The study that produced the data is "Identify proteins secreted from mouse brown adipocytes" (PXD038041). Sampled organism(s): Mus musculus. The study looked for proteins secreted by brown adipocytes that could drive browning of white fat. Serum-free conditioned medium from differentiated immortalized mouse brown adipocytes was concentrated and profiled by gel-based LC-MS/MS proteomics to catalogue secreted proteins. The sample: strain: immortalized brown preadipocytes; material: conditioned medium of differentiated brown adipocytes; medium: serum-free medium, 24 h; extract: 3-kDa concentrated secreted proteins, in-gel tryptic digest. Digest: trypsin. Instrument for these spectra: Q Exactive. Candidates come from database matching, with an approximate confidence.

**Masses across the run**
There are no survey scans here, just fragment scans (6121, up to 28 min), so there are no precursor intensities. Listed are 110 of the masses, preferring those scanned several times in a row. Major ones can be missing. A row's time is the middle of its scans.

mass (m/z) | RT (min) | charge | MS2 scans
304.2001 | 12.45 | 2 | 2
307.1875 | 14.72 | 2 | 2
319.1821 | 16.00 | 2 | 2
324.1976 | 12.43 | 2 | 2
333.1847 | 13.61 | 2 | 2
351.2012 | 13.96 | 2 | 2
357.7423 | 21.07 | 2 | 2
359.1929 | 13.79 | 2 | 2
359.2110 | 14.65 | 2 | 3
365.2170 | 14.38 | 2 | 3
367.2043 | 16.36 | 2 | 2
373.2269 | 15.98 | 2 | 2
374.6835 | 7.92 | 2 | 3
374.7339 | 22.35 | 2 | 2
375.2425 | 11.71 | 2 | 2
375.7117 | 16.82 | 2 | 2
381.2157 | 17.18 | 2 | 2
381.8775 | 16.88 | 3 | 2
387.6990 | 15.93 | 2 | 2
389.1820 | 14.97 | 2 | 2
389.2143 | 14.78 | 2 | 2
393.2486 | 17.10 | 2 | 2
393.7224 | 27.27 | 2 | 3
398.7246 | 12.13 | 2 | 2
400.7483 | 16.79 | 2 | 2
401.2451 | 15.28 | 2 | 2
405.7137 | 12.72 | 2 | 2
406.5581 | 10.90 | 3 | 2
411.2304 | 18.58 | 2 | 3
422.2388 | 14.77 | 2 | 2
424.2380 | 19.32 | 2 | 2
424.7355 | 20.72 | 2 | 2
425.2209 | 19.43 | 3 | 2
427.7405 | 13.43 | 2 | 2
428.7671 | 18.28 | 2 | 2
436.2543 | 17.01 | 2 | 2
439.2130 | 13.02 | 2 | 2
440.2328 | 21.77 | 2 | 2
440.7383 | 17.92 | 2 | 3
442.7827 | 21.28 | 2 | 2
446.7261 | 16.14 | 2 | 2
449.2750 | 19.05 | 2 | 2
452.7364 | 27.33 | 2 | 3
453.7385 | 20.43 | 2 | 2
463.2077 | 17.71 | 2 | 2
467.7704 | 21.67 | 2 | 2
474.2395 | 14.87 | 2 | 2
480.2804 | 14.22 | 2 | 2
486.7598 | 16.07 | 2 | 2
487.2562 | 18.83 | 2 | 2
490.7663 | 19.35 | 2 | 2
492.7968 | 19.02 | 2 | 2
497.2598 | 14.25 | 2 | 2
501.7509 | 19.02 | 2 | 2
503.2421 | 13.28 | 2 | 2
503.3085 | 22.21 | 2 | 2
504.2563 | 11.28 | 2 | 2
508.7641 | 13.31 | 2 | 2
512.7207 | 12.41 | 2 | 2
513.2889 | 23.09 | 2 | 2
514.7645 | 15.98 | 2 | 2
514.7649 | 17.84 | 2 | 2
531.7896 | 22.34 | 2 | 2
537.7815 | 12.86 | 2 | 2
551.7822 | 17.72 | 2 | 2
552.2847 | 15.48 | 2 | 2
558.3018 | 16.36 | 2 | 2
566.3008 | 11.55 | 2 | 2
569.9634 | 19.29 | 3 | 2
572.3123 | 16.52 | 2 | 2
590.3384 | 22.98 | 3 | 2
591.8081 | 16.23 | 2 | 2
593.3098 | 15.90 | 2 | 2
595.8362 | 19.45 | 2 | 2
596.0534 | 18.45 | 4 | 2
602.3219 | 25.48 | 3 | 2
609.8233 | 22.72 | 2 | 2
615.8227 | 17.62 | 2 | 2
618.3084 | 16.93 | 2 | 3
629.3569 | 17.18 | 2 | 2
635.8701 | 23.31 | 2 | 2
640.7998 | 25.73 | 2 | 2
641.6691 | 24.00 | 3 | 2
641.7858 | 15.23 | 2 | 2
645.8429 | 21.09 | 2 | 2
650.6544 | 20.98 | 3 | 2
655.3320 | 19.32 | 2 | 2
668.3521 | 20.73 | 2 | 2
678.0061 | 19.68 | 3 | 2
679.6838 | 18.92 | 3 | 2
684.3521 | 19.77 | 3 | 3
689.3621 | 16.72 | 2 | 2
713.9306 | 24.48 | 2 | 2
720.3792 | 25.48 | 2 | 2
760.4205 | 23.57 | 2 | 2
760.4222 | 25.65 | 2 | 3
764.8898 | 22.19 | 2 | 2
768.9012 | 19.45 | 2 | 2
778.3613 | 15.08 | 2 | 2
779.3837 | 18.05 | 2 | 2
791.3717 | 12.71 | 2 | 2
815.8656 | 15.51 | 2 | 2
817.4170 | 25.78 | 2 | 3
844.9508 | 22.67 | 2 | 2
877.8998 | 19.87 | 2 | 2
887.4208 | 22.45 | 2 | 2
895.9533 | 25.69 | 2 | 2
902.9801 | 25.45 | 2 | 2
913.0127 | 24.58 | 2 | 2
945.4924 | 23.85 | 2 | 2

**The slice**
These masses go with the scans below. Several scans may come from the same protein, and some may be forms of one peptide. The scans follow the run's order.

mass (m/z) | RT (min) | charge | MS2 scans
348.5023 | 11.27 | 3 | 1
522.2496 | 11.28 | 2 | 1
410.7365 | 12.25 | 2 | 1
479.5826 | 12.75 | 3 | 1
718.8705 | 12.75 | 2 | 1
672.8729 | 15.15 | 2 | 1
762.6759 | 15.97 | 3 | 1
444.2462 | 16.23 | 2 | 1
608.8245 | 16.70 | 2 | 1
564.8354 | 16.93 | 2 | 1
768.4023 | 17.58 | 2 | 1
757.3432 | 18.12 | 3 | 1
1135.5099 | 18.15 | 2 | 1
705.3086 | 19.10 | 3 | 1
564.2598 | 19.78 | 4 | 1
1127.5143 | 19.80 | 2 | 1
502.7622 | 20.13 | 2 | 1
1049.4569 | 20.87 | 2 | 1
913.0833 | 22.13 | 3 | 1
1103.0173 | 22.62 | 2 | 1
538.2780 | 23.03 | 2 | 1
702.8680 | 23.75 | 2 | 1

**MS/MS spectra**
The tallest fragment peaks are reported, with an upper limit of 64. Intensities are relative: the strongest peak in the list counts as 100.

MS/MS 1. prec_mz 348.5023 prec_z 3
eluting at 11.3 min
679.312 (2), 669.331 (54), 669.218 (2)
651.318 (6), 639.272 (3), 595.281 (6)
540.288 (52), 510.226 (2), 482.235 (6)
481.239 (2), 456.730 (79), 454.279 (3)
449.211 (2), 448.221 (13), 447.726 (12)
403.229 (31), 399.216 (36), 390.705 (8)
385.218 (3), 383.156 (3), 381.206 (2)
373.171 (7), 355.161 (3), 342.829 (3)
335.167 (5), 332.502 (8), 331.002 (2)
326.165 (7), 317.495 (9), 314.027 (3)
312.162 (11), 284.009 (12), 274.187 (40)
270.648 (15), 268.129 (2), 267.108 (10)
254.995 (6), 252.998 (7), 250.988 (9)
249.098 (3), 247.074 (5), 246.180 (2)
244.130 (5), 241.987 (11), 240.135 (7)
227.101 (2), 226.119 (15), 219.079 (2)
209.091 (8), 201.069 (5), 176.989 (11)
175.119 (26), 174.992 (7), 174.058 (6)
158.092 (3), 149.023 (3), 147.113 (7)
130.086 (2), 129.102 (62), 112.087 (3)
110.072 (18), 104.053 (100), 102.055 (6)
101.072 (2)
Peak assignments:
mz,ion
175.119,y1
274.187,y2
403.229,y3
540.288,y4
270.648,y4²⁺
669.331,y5
335.167,y5²⁺
399.216,y6²⁺
456.730,y7²⁺
247.074,b2
158.092,y1-NH3
385.218,y3-H2O
651.318,y5-H2O
326.165,y5-H2O²⁺
390.705,y6-NH3²⁺
447.726,y7-H2O²⁺
448.221,y7-NH3²⁺
219.079,a2
342.829,precursor-NH3³⁺
244.130,internal-DK
249.098,internal-EH-H2O
267.108,internal-EH
355.161,internal-DKE-H2O
373.171,internal-DKE
510.226,internal-DKEH
102.055,imm E
104.053,imm M
110.072,imm H
112.087,imm R-NH3
Interpretation: MDKEHEVR
Confidence: 99%
Protein: Growth hormone receptor (Ghr, P16882)

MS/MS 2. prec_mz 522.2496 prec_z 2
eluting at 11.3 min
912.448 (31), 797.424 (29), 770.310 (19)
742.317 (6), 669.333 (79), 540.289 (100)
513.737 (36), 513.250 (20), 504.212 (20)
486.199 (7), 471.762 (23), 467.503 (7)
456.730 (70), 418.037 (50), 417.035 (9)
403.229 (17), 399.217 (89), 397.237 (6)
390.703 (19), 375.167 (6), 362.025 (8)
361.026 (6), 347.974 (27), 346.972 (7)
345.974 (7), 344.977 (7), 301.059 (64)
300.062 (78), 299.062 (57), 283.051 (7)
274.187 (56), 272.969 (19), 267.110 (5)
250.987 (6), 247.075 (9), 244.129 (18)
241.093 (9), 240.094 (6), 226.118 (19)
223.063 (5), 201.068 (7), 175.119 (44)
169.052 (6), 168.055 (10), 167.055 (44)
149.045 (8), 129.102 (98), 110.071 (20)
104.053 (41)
Same neutral mass as scan 1, at another charge and at about the same time. The peaks in common include that scan's b2, y1, y2, y3, y4, y5, y6²⁺ and y7²⁺.
Peak assignments:
mz,ion
175.119,y1
274.187,y2
403.229,y3
540.289,y4
669.333,y5
797.424,y6
399.217,y6²⁺
912.448,y7
456.730,y7²⁺
247.075,b2
375.167,b3
504.212,b4
770.310,b6
390.703,y6-NH3²⁺
486.199,b4-H2O
742.317,a6
513.250,precursor-H2O²⁺
513.737,precursor-NH3²⁺
244.129,internal-DK
267.110,internal-EH
104.053,imm M
110.071,imm H
Interpretation: MDKEHEVR
Confidence: 99%
Protein: Growth hormone receptor (Ghr, P16882)

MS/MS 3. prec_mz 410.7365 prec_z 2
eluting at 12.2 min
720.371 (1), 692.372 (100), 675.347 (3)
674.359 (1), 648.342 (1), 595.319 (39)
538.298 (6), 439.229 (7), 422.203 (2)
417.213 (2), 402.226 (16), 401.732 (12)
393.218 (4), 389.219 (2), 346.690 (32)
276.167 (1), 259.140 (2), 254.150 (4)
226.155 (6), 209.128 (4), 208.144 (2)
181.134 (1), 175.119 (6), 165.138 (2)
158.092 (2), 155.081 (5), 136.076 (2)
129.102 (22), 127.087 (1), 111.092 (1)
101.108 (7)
Peak assignments:
mz,ion
175.119,y1
276.167,y2
439.229,y3
538.298,y4
595.319,y5
692.372,y6
346.690,y6²⁺
226.155,b2
158.092,y1-NH3
259.140,y2-NH3
422.203,y3-NH3
674.359,y6-H2O
675.347,y6-NH3
208.144,b2-H2O
209.128,b2-NH3
101.108,a1
401.732,precursor-H2O²⁺
402.226,precursor-NH3²⁺
127.087,internal-PG-CO
155.081,internal-PG
254.150,internal-PGV
417.213,internal-PGVY
136.076,imm Y
Interpretation: KPGVYTR
Confidence: 99%
Protein: Complement factor D (Cfd, P03953) (or a close relative)

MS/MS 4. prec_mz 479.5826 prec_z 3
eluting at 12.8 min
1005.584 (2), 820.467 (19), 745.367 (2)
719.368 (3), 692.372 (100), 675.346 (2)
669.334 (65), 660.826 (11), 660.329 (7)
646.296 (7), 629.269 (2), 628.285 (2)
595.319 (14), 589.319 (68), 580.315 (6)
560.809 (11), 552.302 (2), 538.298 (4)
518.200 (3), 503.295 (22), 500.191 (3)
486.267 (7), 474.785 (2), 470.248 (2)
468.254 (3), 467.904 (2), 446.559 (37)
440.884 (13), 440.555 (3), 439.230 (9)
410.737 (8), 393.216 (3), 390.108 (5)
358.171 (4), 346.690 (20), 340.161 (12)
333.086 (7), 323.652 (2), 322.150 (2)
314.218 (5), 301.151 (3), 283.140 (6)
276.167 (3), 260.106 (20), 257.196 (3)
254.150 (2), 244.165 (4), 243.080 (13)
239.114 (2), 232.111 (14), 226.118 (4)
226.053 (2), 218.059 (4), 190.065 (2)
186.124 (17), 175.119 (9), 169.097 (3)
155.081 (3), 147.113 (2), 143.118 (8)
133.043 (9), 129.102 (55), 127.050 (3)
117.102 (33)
Relative to scan 3, this peptide measures about 616.27 Da heavier. The peaks in common include that scan's y1, y2, y3, y4, y5, y6 and y6²⁺.
Peak assignments:
mz,ion
175.119,y1
276.167,y2
439.230,y3
538.298,y4
595.319,y5
692.372,y6
346.690,y6²⁺
820.467,y7
410.737,y7²⁺
474.785,y8²⁺
1005.584,y9
503.295,y9²⁺
560.809,y10²⁺
589.319,y11²⁺
393.216,y11³⁺
669.334,y12²⁺
446.559,y12³⁺
260.106,b2
745.367,b7
675.346,y6-NH3
580.315,y11-H2O²⁺
660.329,y12-H2O²⁺
660.826,y12-NH3²⁺
232.111,a2
155.081,internal-PG
186.124,internal-GK
190.065,internal-C[Carbamidomethyl]G-CO
218.059,internal-C[Carbamidomethyl]G
254.150,internal-PGV
257.196,internal-KK
301.151,internal-N[Deamidated]GK
314.218,internal-GKK
333.086,internal-C[Carbamidomethyl]GN[Deamidated]
358.171,internal-GN[Deamidated]GK
390.108,internal-C[Carbamidomethyl]GN[Deamidated]G
133.043,imm C(cam)
Interpretation: VC[Carbamidomethyl]GN[Deamidated]GKKPGVYTR
Confidence: 99%
Protein: Complement factor D (Cfd, P03953)

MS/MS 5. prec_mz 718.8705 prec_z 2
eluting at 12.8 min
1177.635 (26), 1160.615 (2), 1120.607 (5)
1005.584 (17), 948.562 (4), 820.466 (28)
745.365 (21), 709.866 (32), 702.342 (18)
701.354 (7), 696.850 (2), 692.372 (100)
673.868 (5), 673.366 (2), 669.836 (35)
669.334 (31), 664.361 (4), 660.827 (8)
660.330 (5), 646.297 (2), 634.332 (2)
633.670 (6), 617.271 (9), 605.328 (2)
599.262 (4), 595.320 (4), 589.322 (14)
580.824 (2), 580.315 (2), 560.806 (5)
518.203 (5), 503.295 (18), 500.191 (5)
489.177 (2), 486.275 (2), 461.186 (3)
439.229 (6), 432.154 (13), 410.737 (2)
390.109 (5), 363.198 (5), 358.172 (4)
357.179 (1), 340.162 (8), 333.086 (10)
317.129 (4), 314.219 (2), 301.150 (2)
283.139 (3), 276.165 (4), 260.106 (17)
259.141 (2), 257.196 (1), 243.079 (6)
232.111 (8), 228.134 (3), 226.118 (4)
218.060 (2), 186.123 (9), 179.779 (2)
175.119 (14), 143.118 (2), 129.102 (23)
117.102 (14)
Same neutral mass as scan 4, at another charge and at about the same time. Recurring here: scan 4's y6, y7, y7²⁺, y9, y9²⁺, y10²⁺, y11²⁺ and y12²⁺.
Peak assignments:
mz,ion
175.119,y1
276.165,y2
439.229,y3
595.320,y5
692.372,y6
820.466,y7
410.737,y7²⁺
948.562,y8
1005.584,y9
503.295,y9²⁺
1120.607,y10
560.806,y10²⁺
1177.635,y11
589.322,y11²⁺
669.334,y12²⁺
260.106,b2
317.129,b3
432.154,b4
489.177,b5
617.271,b6
745.365,b7
259.141,y2-NH3
1160.615,y11-NH3
580.315,y11-H2O²⁺
660.330,y12-H2O²⁺
660.827,y12-NH3²⁺
599.262,b6-H2O
232.111,a2
709.866,precursor-H2O²⁺
186.123,internal-GK
218.060,internal-C[Carbamidomethyl]G
257.196,internal-KK
301.150,internal-N[Deamidated]GK
314.219,internal-GKK
333.086,internal-C[Carbamidomethyl]GN[Deamidated]
358.172,internal-GN[Deamidated]GK
390.109,internal-C[Carbamidomethyl]GN[Deamidated]G
669.836,y12²⁺ isotope
Interpretation: VC[Carbamidomethyl]GN[Deamidated]GKKPGVYTR
Confidence: 99%
Protein: Complement factor D (Cfd, P03953)

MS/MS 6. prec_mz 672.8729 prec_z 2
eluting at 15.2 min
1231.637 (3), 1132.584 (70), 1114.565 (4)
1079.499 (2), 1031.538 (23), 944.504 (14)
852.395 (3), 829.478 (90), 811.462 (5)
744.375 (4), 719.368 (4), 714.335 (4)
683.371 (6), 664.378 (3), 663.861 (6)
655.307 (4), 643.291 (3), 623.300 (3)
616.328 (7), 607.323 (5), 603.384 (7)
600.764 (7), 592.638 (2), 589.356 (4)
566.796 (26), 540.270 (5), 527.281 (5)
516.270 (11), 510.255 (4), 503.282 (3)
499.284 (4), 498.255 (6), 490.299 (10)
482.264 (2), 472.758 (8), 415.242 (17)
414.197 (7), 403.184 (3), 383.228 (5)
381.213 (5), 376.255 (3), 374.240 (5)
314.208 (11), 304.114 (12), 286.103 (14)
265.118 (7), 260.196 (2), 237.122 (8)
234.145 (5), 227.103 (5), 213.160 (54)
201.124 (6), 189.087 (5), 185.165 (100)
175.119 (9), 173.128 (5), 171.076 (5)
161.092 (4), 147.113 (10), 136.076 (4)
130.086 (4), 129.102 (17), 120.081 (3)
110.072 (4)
Peak assignments:
mz,ion
147.113,y1
376.255,y3
490.299,y4
603.384,y5
829.478,y7
415.242,y7²⁺
944.504,y8
472.758,y8²⁺
1031.538,y9
1132.584,y10
566.796,y10²⁺
616.328,y11²⁺
213.160,b2
314.208,b3
516.270,b5
129.102,y1-H2O
130.086,y1-NH3
811.462,y7-H2O
1114.565,y10-H2O
607.323,y11-H2O²⁺
383.228,b4-H2O
498.255,b5-H2O
185.165,a2
663.861,precursor-H2O²⁺
161.092,internal-TS-CO
171.076,internal-TS-H2O
173.128,internal-VT-CO
189.087,internal-TS
201.124,internal-VT
227.103,internal-PE
286.103,internal-TSD-H2O
304.114,internal-TSD
403.184,internal-VTSD
683.371,internal-PEINTK
Interpretation: LVTSDPEINTKK
Confidence: 99%
Protein: Nuclear migration protein nudC (Nudc, O35685)

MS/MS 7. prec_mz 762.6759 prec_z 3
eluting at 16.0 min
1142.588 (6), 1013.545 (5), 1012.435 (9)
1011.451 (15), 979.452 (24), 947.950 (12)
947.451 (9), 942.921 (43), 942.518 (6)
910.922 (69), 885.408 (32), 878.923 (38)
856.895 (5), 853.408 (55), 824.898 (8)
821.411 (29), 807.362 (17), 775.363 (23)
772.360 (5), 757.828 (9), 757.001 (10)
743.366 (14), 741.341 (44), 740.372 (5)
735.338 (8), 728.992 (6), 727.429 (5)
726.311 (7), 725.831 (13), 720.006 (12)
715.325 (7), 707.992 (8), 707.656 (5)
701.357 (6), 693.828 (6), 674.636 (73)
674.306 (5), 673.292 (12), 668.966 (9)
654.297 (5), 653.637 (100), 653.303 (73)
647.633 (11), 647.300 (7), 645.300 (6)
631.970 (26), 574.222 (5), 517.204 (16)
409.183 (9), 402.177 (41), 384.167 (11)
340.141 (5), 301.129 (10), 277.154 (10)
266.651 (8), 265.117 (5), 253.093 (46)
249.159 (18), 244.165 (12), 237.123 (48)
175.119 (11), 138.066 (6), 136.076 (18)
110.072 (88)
Peak assignments:
mz,ion
175.119,y1
266.651,y4²⁺
757.828,y12²⁺
807.362,y13²⁺
856.895,y14²⁺
885.408,y15²⁺
942.921,y16²⁺
1011.451,y17²⁺
674.636,y17³⁺
728.992,y18³⁺
265.117,b2
402.177,b3
517.204,b4
574.222,b5
673.292,b6
772.360,b7
725.831,y12-CH4SO²⁺
775.363,y13-CH4SO²⁺
824.898,y14-CH4SO²⁺
853.408,y15-CH4SO²⁺
910.922,y16-CH4SO²⁺
979.452,y17-CH4SO²⁺
384.167,b3-H2O
237.123,a2
645.300,a6
741.341,precursor-CH4SO³⁺
757.001,precursor-NH3³⁺
409.183,internal-HDGV
110.072,imm H
136.076,imm Y
Interpretation: TYHDGVVTINM[Oxidation]M[Oxidation]C[Carbamidomethyl]AESNRR
Confidence: 90%
Protein: Complement factor D (Cfd, P03953)

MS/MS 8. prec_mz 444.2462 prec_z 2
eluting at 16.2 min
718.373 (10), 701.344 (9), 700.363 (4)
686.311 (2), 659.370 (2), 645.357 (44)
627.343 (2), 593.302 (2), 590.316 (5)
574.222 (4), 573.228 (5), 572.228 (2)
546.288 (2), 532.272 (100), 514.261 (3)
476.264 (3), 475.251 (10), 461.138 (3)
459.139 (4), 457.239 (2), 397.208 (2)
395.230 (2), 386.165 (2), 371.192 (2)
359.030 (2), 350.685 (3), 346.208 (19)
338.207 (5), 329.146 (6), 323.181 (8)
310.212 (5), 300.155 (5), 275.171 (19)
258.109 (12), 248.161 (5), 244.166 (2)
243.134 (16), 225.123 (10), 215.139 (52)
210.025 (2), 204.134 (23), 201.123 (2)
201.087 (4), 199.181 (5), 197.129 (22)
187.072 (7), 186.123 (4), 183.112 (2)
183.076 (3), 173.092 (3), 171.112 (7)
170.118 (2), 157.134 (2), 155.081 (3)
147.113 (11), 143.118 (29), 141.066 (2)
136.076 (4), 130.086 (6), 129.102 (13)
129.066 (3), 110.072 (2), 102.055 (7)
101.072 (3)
Peak assignments:
mz,ion
147.113,y1
204.134,y2
275.171,y3
346.208,y4
475.251,y5
532.272,y6
645.357,y7
323.181,y7²⁺
243.134,b2
129.102,y1-H2O
130.086,y1-NH3
186.123,y2-H2O
457.239,y5-H2O
514.261,y6-H2O
627.343,y7-H2O
225.123,b2-H2O
338.207,b3-H2O
395.230,b4-H2O
102.055,a1
215.139,a2
101.072,internal-AG-CO
129.066,internal-AG
143.118,internal-IG-CO
171.112,internal-IG
173.092,internal-EA-CO
183.076,internal-EA-H2O
187.072,internal-GE
201.087,internal-EA
258.109,internal-GEA
300.155,internal-IGE
329.146,internal-GEAA
371.192,internal-IGEA
Interpretation: ELIGEAAGK
Confidence: 99%
Protein: Argininosuccinate lyase (Asl, Q91YI0)

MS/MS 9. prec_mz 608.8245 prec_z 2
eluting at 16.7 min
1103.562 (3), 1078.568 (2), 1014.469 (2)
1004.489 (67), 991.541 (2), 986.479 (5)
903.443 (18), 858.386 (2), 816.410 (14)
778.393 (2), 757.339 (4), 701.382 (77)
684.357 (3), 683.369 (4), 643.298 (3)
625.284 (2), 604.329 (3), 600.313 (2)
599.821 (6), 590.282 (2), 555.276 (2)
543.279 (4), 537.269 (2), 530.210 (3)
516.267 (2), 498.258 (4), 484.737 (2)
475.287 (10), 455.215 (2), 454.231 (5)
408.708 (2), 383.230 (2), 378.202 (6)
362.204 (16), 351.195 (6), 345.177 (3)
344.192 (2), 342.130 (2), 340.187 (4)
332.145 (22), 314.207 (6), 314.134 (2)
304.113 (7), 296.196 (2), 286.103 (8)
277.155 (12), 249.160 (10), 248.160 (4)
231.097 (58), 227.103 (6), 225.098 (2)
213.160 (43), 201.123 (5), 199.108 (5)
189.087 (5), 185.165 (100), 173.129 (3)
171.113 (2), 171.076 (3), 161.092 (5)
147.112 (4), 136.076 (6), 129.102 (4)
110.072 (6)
Against scan 6, the neutral mass is about 128.10 Da lighter. The peaks in common include that scan's b2, b3, b5 and y1. Shifted by that mass, divided by the ion's charge: that scan's y3 to 248.160 (y2 here), y4 to 362.204 (y3 here), y5 to 475.287 (y4 here), y7 to 701.382 (y6 here), y7²⁺ to 351.195 (y6²⁺ here).
Peak assignments:
mz,ion
147.112,y1
248.160,y2
362.204,y3
475.287,y4
604.329,y5
701.382,y6
351.195,y6²⁺
816.410,y7
408.708,y7²⁺
903.443,y8
1004.489,y9
1103.562,y10
213.160,b2
314.207,b3
516.267,b5
129.102,y1-H2O
344.192,y3-H2O
345.177,y3-NH3
683.369,y6-H2O
684.357,y6-NH3
986.479,y9-H2O
543.279,y10-H2O²⁺
296.196,b3-H2O
383.230,b4-H2O
498.258,b5-H2O
185.165,a2
599.821,precursor-H2O²⁺
600.313,precursor-NH3²⁺
161.092,internal-TS-CO
171.076,internal-TS-H2O
173.129,internal-VT-CO
189.087,internal-TS
199.108,internal-PE-CO
201.123,internal-VT
227.103,internal-PE
286.103,internal-TSD-H2O
304.113,internal-TSD
340.187,internal-PEI
342.130,internal-DPE
454.231,internal-PEIN
455.215,internal-DPEI
555.276,internal-PEINT
Interpretation: LVTSDPEINTK
Confidence: 99%
Protein: Nuclear migration protein nudC (Nudc, O35685)

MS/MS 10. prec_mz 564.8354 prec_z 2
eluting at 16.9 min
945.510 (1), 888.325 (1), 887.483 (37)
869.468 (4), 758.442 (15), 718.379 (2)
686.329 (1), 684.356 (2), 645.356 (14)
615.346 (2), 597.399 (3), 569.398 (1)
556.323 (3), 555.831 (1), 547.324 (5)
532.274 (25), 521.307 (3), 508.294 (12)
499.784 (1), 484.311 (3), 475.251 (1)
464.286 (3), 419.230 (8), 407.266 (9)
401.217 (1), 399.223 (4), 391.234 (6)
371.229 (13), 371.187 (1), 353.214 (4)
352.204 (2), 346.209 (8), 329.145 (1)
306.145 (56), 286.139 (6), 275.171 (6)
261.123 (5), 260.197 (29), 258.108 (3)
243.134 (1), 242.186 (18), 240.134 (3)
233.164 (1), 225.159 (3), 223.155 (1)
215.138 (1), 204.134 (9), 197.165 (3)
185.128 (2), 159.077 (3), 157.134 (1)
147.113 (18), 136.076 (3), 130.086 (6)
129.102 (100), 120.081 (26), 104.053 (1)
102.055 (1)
Relative to scan 8, this peptide measures about 241.18 Da heavier. The peaks in common include that scan's y1, y2, y3, y4, y5, y6 and y7. Moved by the same mass: scan 8's b2 to 484.311 (b4 here).
Peak assignments:
mz,ion
147.113,y1
204.134,y2
275.171,y3
346.209,y4
475.251,y5
532.274,y6
645.356,y7
758.442,y8
887.483,y9
508.294,y10²⁺
242.186,b2
371.229,b3
484.311,b4
597.399,b5
129.102,y1-H2O
130.086,y1-NH3
869.468,y9-H2O
499.784,y10-NH3²⁺
225.159,b2-NH3
353.214,b3-H2O
569.398,a5
555.831,precursor-H2O²⁺
556.323,precursor-NH3²⁺
215.138,internal-EL-CO
243.134,internal-EL
258.108,internal-GEA
329.145,internal-GEAA
102.055,imm E
Interpretation: LKELIGEAAGK
Confidence: 99%
Protein: Argininosuccinate lyase (Asl, Q91YI0)

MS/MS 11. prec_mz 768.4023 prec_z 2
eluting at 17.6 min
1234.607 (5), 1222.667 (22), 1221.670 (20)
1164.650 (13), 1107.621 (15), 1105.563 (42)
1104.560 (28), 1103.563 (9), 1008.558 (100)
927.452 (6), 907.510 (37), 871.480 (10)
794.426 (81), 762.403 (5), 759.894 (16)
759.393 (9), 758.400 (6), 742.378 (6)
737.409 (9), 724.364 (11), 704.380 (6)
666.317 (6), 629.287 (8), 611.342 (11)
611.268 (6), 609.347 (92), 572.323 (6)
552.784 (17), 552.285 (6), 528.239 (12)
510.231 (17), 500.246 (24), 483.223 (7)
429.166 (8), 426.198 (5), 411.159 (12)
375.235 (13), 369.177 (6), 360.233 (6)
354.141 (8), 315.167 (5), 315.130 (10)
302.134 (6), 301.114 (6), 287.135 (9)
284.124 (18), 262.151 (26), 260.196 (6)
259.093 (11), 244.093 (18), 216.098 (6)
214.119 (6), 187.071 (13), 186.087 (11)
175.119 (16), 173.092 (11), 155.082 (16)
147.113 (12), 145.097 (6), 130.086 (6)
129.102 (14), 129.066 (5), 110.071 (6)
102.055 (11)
Peak assignments:
mz,ion
175.119,y1
262.151,y2
375.235,y3
609.347,y5
737.409,y6
794.426,y7
907.510,y8
1008.558,y9
1107.621,y10
1164.650,y11
1221.670,y12
611.342,y12²⁺
129.066,b2
186.087,b3
315.130,b4
528.239,b7
629.287,b8
742.378,b9
927.452,b11
354.141,b5-H2O
411.159,b6-H2O
510.231,b7-H2O
724.364,b9-H2O
287.135,a4
500.246,a7
759.393,precursor-H2O²⁺
187.071,internal-GE
214.119,internal-GGV
244.093,internal-GGE
301.114,internal-GGEG
315.167,internal-GGVT
102.055,imm E
110.071,imm H
1222.667,y12 isotope
Interpretation: AGGEGGVTLGQPHLSR
Confidence: 99%
Protein: Eukaryotic translation initiation factor 2 subunit 3, X-linked (Eif2s3x, Q9Z0N1)

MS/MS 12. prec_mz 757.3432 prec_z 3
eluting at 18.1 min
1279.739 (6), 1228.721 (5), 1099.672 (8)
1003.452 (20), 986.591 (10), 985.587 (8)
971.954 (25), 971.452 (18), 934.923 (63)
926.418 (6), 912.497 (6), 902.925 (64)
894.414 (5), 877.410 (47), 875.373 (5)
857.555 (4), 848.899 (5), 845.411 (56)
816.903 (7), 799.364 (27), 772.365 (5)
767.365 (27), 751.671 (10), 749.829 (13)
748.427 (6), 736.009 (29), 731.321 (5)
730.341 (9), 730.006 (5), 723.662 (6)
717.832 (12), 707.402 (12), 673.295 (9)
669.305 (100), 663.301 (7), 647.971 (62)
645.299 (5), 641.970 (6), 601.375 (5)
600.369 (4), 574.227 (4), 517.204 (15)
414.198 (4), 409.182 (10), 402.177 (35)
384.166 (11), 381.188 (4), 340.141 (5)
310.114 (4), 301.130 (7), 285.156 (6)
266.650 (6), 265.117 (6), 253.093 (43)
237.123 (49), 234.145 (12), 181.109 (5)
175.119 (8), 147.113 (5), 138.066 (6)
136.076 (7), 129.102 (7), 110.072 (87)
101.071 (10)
Peak assignments:
mz,ion
175.119,y1
266.650,y4²⁺
749.829,y12²⁺
799.364,y13²⁺
848.899,y14²⁺
877.410,y15²⁺
934.923,y16²⁺
1003.452,y17²⁺
669.305,y17³⁺
723.662,y18³⁺
265.117,b2
402.177,b3
517.204,b4
574.227,b5
673.295,b6
772.365,b7
875.373,y7-NH3
717.832,y12-CH4SO²⁺
767.365,y13-CH4SO²⁺
816.903,y14-CH4SO²⁺
845.411,y15-CH4SO²⁺
902.925,y16-CH4SO²⁺
926.418,y16-NH3²⁺
971.452,y17-CH4SO²⁺
384.166,b3-H2O
237.123,a2
645.299,a6
736.009,precursor-CH4SO³⁺
751.671,precursor-NH3³⁺
253.093,internal-HD
301.130,internal-YH
310.114,internal-HDG
409.182,internal-HDGV
110.072,imm H
136.076,imm Y
971.954,y17-CH4SO²⁺ isotope
Interpretation: TYHDGVVTINM[Oxidation]MC[Carbamidomethyl]AESNRR
Confidence: 50%
Runners-up: TYHDGVVTINMM[Oxidation]C[Carbamidomethyl]AESNRR (40%)
Same sequence; the site is what is uncertain.
Protein: Complement factor D (Cfd, P03953)

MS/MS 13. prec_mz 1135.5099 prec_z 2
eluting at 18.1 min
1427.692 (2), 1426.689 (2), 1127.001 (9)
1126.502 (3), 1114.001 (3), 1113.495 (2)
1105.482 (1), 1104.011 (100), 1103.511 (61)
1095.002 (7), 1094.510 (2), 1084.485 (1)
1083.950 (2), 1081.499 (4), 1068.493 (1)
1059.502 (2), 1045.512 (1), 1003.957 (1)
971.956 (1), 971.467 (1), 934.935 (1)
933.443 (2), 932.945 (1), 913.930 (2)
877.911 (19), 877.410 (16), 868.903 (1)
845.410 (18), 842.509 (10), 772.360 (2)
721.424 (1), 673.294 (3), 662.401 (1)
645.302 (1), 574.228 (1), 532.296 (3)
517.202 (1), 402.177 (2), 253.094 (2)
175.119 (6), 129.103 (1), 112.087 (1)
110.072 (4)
Peak assignments:
mz,ion
175.119,y1
532.296,y4
877.410,y15²⁺
934.935,y16²⁺
402.177,b3
517.202,b4
574.228,b5
673.294,b6
772.360,b7
845.410,y15-CH4SO²⁺
868.903,y15-NH3²⁺
645.302,a6
1103.511,precursor-CH4SO²⁺
1126.502,precursor-H2O²⁺
1127.001,precursor-NH3²⁺
110.072,imm H
112.087,imm R-NH3
877.911,y15²⁺ isotope
1104.011,precursor-CH4SO²⁺ isotope
Interpretation: TYHDGVVTINM[Oxidation]MC[Carbamidomethyl]AESNRR
Confidence: 50%
Runners-up: TYHDGVVTINMM[Oxidation]C[Carbamidomethyl]AESNRR (40%)
Same sequence; the site is what is uncertain.
Protein: Complement factor D (Cfd, P03953)

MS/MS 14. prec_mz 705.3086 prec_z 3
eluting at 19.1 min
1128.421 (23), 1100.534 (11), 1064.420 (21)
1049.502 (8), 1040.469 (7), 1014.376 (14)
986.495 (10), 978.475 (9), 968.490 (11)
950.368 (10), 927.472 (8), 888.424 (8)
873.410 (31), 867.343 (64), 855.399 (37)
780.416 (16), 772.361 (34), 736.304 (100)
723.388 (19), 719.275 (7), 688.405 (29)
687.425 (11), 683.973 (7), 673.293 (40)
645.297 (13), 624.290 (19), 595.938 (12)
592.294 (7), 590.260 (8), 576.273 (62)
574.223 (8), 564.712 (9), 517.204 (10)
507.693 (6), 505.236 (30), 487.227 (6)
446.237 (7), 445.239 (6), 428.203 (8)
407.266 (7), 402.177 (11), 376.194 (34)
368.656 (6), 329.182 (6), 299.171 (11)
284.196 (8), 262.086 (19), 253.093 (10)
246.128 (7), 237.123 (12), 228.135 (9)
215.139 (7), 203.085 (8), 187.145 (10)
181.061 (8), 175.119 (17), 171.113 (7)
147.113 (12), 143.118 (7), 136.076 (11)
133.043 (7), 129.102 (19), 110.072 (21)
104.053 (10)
Compared with scan 7, this peptide measures about 172.10 Da lighter. Recurring here: that scan's b3, b4, b5, b6, b7 and y1.
Peak assignments:
mz,ion
175.119,y1
376.194,y3
505.236,y4
576.273,y5
736.304,y6
368.656,y6²⁺
867.343,y7
1014.376,y8
507.693,y8²⁺
1128.421,y9
564.712,y9²⁺
402.177,b3
517.204,b4
574.223,b5
673.293,b6
772.361,b7
873.410,b8
986.495,b9
1100.534,b10
624.290,b11²⁺
487.227,y4-H2O
719.275,y6-NH3
1064.420,y9-CH4SO
855.399,b8-H2O
428.203,b8-H2O²⁺
968.490,b9-H2O
237.123,a2
645.297,a6
683.973,precursor-CH4SO³⁺
187.145,internal-TI-CO
215.139,internal-TI
228.135,internal-IN
253.093,internal-HD
262.086,internal-NM[Oxidation]
329.182,internal-TIN
104.053,imm M
110.072,imm H
133.043,imm C(cam)
136.076,imm Y
Interpretation: TYHDGVVTINM[Oxidation]MC[Carbamidomethyl]AESNR
Confidence: 99%
Protein: Complement factor D (Cfd, P03953)

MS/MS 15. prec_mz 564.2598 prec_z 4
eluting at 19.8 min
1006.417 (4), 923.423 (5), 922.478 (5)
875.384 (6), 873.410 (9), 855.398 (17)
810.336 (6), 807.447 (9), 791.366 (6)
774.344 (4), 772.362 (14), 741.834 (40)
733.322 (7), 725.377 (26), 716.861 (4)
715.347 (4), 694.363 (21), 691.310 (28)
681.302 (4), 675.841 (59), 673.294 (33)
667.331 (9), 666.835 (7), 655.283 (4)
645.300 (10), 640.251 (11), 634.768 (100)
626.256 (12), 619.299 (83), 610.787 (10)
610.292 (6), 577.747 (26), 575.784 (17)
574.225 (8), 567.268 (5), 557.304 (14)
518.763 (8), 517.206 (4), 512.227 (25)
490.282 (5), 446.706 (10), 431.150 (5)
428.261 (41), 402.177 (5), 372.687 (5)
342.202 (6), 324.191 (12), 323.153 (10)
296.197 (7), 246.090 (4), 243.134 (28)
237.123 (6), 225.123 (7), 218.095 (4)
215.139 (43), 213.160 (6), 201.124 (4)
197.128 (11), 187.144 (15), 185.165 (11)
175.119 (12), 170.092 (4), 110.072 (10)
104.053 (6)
Relative to scan 7, this peptide measures about 32.00 Da lighter. Shared peaks include that scan's b3, b4, b5, b6, b7 and y1. Moved by the same mass, divided by the ion's charge: scan 7's y12²⁺ to 741.834, y13²⁺ to 791.366.
Peak assignments:
mz,ion
175.119,y1
446.706,y7²⁺
512.227,y8²⁺
577.747,y9²⁺
634.768,y10²⁺
691.310,y11²⁺
741.834,y12²⁺
791.366,y13²⁺
402.177,b3
517.206,b4
574.225,b5
673.294,b6
772.362,b7
873.410,b8
715.347,y6-NH3
875.384,y7-NH3
1006.417,y8-NH3
626.256,y10-NH3²⁺
733.322,y12-NH3²⁺
655.283,b6-H2O
855.398,b8-H2O
237.123,a2
645.300,a6
187.144,internal-TI-CO
197.128,internal-TI-H2O
201.124,internal-VT
215.139,internal-TI
218.095,internal-NM-CO
246.090,internal-NM
104.053,imm M
110.072,imm H
Interpretation: TYHDGVVTINMMC[Carbamidomethyl]AESNRR
Confidence: 99%
Protein: Complement factor D (Cfd, P03953)

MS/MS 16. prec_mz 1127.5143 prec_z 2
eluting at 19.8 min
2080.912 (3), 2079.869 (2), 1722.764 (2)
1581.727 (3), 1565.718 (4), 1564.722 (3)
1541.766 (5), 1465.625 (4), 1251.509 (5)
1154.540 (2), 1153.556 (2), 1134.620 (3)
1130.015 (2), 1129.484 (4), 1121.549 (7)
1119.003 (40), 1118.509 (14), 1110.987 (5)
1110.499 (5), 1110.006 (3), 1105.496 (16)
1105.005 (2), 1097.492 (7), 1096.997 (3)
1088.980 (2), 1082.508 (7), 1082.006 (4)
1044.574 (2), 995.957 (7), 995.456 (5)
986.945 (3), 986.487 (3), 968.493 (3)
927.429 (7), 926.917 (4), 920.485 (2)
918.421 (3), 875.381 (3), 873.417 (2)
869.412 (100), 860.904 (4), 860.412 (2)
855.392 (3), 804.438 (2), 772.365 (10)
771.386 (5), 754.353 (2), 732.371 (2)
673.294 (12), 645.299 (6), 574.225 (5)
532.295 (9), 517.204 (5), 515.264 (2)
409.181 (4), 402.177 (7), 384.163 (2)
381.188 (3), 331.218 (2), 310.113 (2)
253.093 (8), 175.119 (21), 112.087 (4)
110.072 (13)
The same neutral mass as scan 15, in a different charge state and at about the same time. The peaks in common include that scan's b3, b4, b5, b6, b7, b8 and y1.
Peak assignments:
mz,ion
175.119,y1
331.218,y2
532.295,y4
732.371,y6
1581.727,y13
869.412,y15²⁺
926.917,y16²⁺
995.456,y17²⁺
402.177,b3
517.204,b4
574.225,b5
673.294,b6
772.365,b7
873.417,b8
986.487,b9
515.264,y4-NH3
875.381,y7-NH3
1251.509,y10-NH3
1465.625,y12-NH3
860.412,y15-H2O²⁺
860.904,y15-NH3²⁺
918.421,y16-NH3²⁺
986.945,y17-NH3²⁺
384.163,b3-H2O
754.353,b7-H2O
855.392,b8-H2O
645.299,a6
1118.509,precursor-H2O²⁺
1119.003,precursor-NH3²⁺
253.093,internal-HD
310.113,internal-HDG
409.181,internal-HDGV
110.072,imm H
112.087,imm R-NH3
995.957,y17²⁺ isotope
Interpretation: TYHDGVVTINMMC[Carbamidomethyl]AESNRR
Confidence: 99%
Protein: Complement factor D (Cfd, P03953)

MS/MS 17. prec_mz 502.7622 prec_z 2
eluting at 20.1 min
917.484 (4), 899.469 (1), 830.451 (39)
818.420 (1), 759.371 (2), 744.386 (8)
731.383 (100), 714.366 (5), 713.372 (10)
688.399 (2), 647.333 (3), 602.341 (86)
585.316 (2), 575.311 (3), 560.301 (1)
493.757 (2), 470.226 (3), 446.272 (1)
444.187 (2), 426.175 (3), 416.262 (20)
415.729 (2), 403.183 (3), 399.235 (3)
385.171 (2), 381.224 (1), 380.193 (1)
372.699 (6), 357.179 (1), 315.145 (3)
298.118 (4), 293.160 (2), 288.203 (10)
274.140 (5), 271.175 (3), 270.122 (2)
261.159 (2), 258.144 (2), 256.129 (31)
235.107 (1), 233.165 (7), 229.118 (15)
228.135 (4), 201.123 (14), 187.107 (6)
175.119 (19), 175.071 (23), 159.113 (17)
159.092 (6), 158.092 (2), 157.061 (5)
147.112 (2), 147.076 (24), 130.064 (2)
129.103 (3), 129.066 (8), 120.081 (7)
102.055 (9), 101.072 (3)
Peak assignments:
mz,ion
175.119,y1
288.203,y2
416.262,y3
602.341,y4
731.383,y5
830.451,y6
415.729,y6²⁺
917.484,y7
175.071,b2
274.140,b3
403.183,b4
158.092,y1-NH3
271.175,y2-NH3
399.235,y3-NH3
585.316,y4-NH3
293.160,y4-NH3²⁺
713.372,y5-H2O
899.469,y7-H2O
157.061,b2-H2O
256.129,b3-H2O
385.171,b4-H2O
147.076,a2
493.757,precursor-H2O²⁺
159.113,internal-SV-CO
187.107,internal-SV
201.123,internal-VE-CO
229.118,internal-VE
315.145,internal-WQ
426.175,internal-EWQ-H2O
444.187,internal-EWQ
101.072,imm Q
102.055,imm E
159.092,imm W
Interpretation: SSVEWQIR
Confidence: 99%
Protein: Argininosuccinate lyase (Asl, Q91YI0)

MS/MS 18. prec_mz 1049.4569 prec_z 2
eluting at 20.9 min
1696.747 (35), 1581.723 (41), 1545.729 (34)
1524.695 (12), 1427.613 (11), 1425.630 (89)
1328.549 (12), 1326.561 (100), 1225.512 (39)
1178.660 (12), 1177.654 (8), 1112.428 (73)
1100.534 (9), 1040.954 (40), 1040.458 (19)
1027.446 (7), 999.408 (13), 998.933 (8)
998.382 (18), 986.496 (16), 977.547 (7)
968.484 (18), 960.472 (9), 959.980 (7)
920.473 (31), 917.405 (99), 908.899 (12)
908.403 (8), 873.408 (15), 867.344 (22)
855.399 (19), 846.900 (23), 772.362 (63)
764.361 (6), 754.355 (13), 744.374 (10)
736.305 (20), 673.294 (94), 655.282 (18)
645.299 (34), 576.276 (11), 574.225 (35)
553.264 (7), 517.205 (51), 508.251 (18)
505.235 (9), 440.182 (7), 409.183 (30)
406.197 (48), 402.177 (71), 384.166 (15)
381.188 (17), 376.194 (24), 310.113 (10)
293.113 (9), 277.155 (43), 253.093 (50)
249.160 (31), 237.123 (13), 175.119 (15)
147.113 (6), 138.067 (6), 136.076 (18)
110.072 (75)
Against scan 14, this peptide measures about 16.00 Da lighter. Shared peaks include that scan's b9, b10, y1, y3, y4, y5, y6 and y7. Moved by the same mass: scan 14's y8 to 998.382, y9 to 1112.428.
Peak assignments:
mz,ion
175.119,y1
376.194,y3
505.235,y4
576.276,y5
736.305,y6
867.344,y7
998.382,y8
1112.428,y9
1225.512,y10
1326.561,y11
1425.630,y12
1524.695,y13
1581.723,y14
1696.747,y15
917.405,y16²⁺
998.933,y17²⁺
402.177,b3
517.205,b4
574.225,b5
673.294,b6
772.362,b7
873.408,b8
986.496,b9
1100.534,b10
908.403,y16-H2O²⁺
908.899,y16-NH3²⁺
384.166,b3-H2O
655.282,b6-H2O
754.355,b7-H2O
855.399,b8-H2O
968.484,b9-H2O
237.123,a2
645.299,a6
1040.458,precursor-H2O²⁺
1040.954,precursor-NH3²⁺
253.093,internal-HD
310.113,internal-HDG
409.183,internal-HDGV
110.072,imm H
136.076,imm Y
Interpretation: TYHDGVVTINMMC[Carbamidomethyl]AESNR
Confidence: 90%
Protein: Complement factor D (Cfd, P03953)

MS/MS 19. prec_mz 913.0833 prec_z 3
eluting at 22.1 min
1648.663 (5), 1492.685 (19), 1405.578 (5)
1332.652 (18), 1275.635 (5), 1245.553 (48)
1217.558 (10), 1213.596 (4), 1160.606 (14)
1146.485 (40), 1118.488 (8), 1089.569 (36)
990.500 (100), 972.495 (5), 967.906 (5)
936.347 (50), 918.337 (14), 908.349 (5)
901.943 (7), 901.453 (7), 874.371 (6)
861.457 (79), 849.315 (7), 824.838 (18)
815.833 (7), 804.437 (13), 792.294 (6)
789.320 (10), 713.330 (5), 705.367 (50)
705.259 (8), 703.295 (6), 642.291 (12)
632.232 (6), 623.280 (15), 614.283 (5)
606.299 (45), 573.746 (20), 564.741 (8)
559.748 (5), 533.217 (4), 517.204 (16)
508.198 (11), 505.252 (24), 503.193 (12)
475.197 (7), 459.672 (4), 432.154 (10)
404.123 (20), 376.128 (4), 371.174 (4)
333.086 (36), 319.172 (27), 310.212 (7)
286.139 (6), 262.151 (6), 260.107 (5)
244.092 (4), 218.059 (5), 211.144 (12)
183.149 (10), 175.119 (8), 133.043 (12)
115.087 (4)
Peak assignments:
mz,ion
175.119,y1
262.151,y2
319.172,y3
505.252,y4
606.299,y5
705.367,y6
804.437,y7
861.457,y8
990.500,y9
1089.569,y10
1160.606,y11
1275.635,y12
1332.652,y13
1492.685,y14
901.453,y17²⁺
533.217,b4
705.259,b6
792.294,b7
849.315,b8
936.347,b9
517.204,b10²⁺
1146.485,b11
573.746,b11²⁺
1245.553,b12
623.280,b12²⁺
1405.578,b13
703.295,b13²⁺
789.320,b15²⁺
1648.663,b16
824.838,b16²⁺
874.371,b17²⁺
972.495,y9-H2O
918.337,b9-H2O
459.672,b9-H2O²⁺
508.198,b10-H2O²⁺
564.741,b11-H2O²⁺
815.833,b16-H2O²⁺
908.349,a9
1118.488,a11
1217.558,a12
183.149,internal-PL-CO
211.144,internal-PL
218.059,internal-C[Carbamidomethyl]G
244.092,internal-GDA
260.107,internal-VC[Carbamidomethyl]
286.139,internal-DAV
310.212,internal-PLV
333.086,internal-C[Carbamidomethyl]GD
404.123,internal-C[Carbamidomethyl]GDA
432.154,internal-VC[Carbamidomethyl]GD
642.291,internal-PLVC[Carbamidomethyl]GD
133.043,imm C(cam)
Interpretation: DTC[Carbamidomethyl]RGDSGSPLVC[Carbamidomethyl]GDAVEGVVTWGSR
Confidence: 99%
Protein: Complement factor D (Cfd, P03953)

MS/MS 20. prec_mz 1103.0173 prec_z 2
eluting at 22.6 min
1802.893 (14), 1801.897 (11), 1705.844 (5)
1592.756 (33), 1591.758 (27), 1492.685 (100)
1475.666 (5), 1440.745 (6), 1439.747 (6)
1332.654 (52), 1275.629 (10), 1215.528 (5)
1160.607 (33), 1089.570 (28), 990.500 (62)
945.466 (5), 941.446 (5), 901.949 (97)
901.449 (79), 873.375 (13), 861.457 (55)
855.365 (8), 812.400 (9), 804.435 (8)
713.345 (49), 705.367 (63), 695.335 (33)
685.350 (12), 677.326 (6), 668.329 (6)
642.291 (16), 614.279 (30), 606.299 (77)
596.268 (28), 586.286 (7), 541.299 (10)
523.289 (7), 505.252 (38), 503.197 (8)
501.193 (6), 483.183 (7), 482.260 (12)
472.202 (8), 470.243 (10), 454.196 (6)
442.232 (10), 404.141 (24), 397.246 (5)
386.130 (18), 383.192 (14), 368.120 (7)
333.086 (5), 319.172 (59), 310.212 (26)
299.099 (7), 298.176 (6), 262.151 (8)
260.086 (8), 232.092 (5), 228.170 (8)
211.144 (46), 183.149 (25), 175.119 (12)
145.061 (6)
Against scan 19, this peptide measures about 532.21 Da lighter. Shared peaks include that scan's y8, y9, y10, y11, y12, y13, y14 and y17²⁺. Moved by the same mass: scan 19's b7 to 260.086 (b3 here), b9 to 404.141 (b5 here), b11 to 614.279 (b7 here), b12 to 713.345 (b8 here), b13 to 873.375 (b9 here).
Peak assignments:
mz,ion
175.119,y1
262.151,y2
319.172,y3
505.252,y4
606.299,y5
705.367,y6
804.435,y7
861.457,y8
990.500,y9
1089.570,y10
1160.607,y11
1275.629,y12
1332.654,y13
1492.685,y14
1591.758,y15
1801.897,y17
901.449,y17²⁺
260.086,b3
404.141,b5
501.193,b6
614.279,b7
713.345,b8
873.375,b9
1215.528,b13
1475.666,y14-NH3
299.099,b4-H2O
386.130,b5-H2O
483.183,b6-H2O
596.268,b7-H2O
695.335,b8-H2O
855.365,b9-H2O
145.061,a2
232.092,a3
586.286,a7
685.350,a8
183.149,internal-PL-CO
211.144,internal-PL
298.176,internal-SPL
310.212,internal-PLV
333.086,internal-C[Carbamidomethyl]GD
397.246,internal-SPLV
470.243,internal-PLVC[Carbamidomethyl]
642.291,internal-PLVC[Carbamidomethyl]GD
901.949,y17²⁺ isotope
1592.756,y15 isotope
1802.893,y17 isotope
Interpretation: GDSGSPLVC[Carbamidomethyl]GDAVEGVVTWGSR
Confidence: 99%
Protein: Complement factor D (Cfd, P03953)

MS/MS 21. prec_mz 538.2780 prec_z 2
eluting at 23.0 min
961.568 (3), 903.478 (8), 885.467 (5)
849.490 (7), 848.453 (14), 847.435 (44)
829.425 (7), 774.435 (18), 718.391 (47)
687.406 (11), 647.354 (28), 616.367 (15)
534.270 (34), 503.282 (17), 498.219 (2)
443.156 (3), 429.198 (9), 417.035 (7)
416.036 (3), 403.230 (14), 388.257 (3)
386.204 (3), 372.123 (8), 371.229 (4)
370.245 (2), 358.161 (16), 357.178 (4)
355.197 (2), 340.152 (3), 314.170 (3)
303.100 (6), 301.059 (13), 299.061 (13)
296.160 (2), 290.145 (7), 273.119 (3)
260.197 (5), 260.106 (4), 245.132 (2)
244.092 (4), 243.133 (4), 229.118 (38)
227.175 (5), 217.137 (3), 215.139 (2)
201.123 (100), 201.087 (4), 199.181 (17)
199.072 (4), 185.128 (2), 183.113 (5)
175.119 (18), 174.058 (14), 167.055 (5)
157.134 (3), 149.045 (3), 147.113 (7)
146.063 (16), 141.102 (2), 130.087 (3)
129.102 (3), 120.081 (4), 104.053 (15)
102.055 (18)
Peak assignments:
mz,ion
175.119,y1
290.145,y2
403.230,y3
534.270,y4
647.354,y5
718.391,y6
847.435,y7
229.118,b2
358.161,b3
429.198,b4
273.119,y2-NH3
386.204,y3-NH3
829.425,y7-H2O
340.152,b3-H2O
201.123,a2
157.134,internal-AL-CO
185.128,internal-AL
201.087,internal-EA
215.139,internal-LE-CO
217.137,internal-LM-CO
243.133,internal-LE
245.132,internal-LM
296.160,internal-LEA-H2O
314.170,internal-LEA
102.055,imm E
104.053,imm M
Interpretation: DLEALMLDR
Confidence: 99%
Protein: Phosphoglucomutase-1 (Pgm1, Q9D0F9)

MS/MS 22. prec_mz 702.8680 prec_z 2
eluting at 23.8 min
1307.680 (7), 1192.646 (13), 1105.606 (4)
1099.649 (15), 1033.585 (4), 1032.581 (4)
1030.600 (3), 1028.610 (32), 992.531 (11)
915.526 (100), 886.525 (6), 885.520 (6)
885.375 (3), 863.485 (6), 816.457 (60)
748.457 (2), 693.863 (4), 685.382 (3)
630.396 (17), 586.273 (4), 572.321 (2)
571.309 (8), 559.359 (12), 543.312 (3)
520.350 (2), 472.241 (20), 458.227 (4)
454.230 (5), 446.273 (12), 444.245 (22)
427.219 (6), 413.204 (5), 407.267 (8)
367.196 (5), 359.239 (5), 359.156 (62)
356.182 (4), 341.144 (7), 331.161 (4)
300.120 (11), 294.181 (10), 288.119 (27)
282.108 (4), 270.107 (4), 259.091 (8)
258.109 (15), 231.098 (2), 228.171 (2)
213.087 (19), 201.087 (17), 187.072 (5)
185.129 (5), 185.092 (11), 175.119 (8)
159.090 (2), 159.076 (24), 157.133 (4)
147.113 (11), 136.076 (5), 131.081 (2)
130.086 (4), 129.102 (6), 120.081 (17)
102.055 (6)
Peak assignments:
mz,ion
147.113,y1
294.181,y2
407.267,y3
520.350,y4
748.457,y6
863.485,y7
992.531,y8
1105.606,y9
1192.646,y10
1307.680,y11
213.087,b2
300.120,b3
413.204,b4
885.375,b8
129.102,y1-H2O
130.086,y1-NH3
282.108,b3-H2O
185.092,a2
693.863,precursor-H2O²⁺
102.055,imm E
120.081,imm F
Interpretation: PDSLEDDLILFK
Confidence: 99%
Protein: Complement factor D (Cfd, P03953)

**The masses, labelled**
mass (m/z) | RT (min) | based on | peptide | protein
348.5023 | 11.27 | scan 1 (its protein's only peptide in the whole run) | MDKEHEVR | Ghr (rests on one peptide)
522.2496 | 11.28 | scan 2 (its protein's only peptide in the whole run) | MDKEHEVR | Ghr (rests on one peptide)
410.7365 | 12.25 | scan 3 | KPGVYTR | Cfd (or a close relative)
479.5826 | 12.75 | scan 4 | VC[Carbamidomethyl]GN[Deamidated]GKKPGVYTR | Cfd
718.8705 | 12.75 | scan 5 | VC[Carbamidomethyl]GN[Deamidated]GKKPGVYTR | Cfd
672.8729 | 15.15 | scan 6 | LVTSDPEINTKK | Nudc
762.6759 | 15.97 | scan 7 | TYHDGVVTINM[Oxidation]M[Oxidation]C[Carbamidomethyl]AESNRR | Cfd
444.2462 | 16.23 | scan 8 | ELIGEAAGK | Asl
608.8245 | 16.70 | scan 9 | LVTSDPEINTK | Nudc
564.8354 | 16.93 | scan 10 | LKELIGEAAGK | Asl
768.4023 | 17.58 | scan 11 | AGGEGGVTLGQPHLSR | Eif2s3x
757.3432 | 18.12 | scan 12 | TYHDGVVTINM[Oxidation]MC[Carbamidomethyl]AESNRR (site uncertain) | Cfd
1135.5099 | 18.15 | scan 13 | TYHDGVVTINM[Oxidation]MC[Carbamidomethyl]AESNRR (site uncertain) | Cfd
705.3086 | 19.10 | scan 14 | TYHDGVVTINM[Oxidation]MC[Carbamidomethyl]AESNR | Cfd
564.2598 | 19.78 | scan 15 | TYHDGVVTINMMC[Carbamidomethyl]AESNRR | Cfd
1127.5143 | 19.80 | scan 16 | TYHDGVVTINMMC[Carbamidomethyl]AESNRR | Cfd
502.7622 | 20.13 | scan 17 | SSVEWQIR | Asl
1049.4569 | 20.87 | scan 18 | TYHDGVVTINMMC[Carbamidomethyl]AESNR | Cfd
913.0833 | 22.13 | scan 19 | DTC[Carbamidomethyl]RGDSGSPLVC[Carbamidomethyl]GDAVEGVVTWGSR | Cfd
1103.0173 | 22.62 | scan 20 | GDSGSPLVC[Carbamidomethyl]GDAVEGVVTWGSR | Cfd
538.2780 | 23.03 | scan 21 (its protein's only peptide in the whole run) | DLEALMLDR | Pgm1 (rests on one peptide)
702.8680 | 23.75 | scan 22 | PDSLEDDLILFK | Cfd

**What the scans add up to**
- Scans 3, 4, 5, 7, 12, 13, 14, 15, 16, 18, 19, 20 and 22: 7 peptides of Complement factor D (Cfd, P03953). These scans cover residues 109-120 and 184-241 of its 259 residues. 1 of the peptides could also come from a close relative.
- Scans 6 and 9: 2 peptides of Nuclear migration protein nudC (Nudc, O35685). These scans cover residues 258-269 of its 332 residues.
- Scans 8, 10 and 17: 3 peptides of Argininosuccinate lyase (Asl, Q91YI0). These scans cover residues 96-106 and 446-453 of its 464 residues.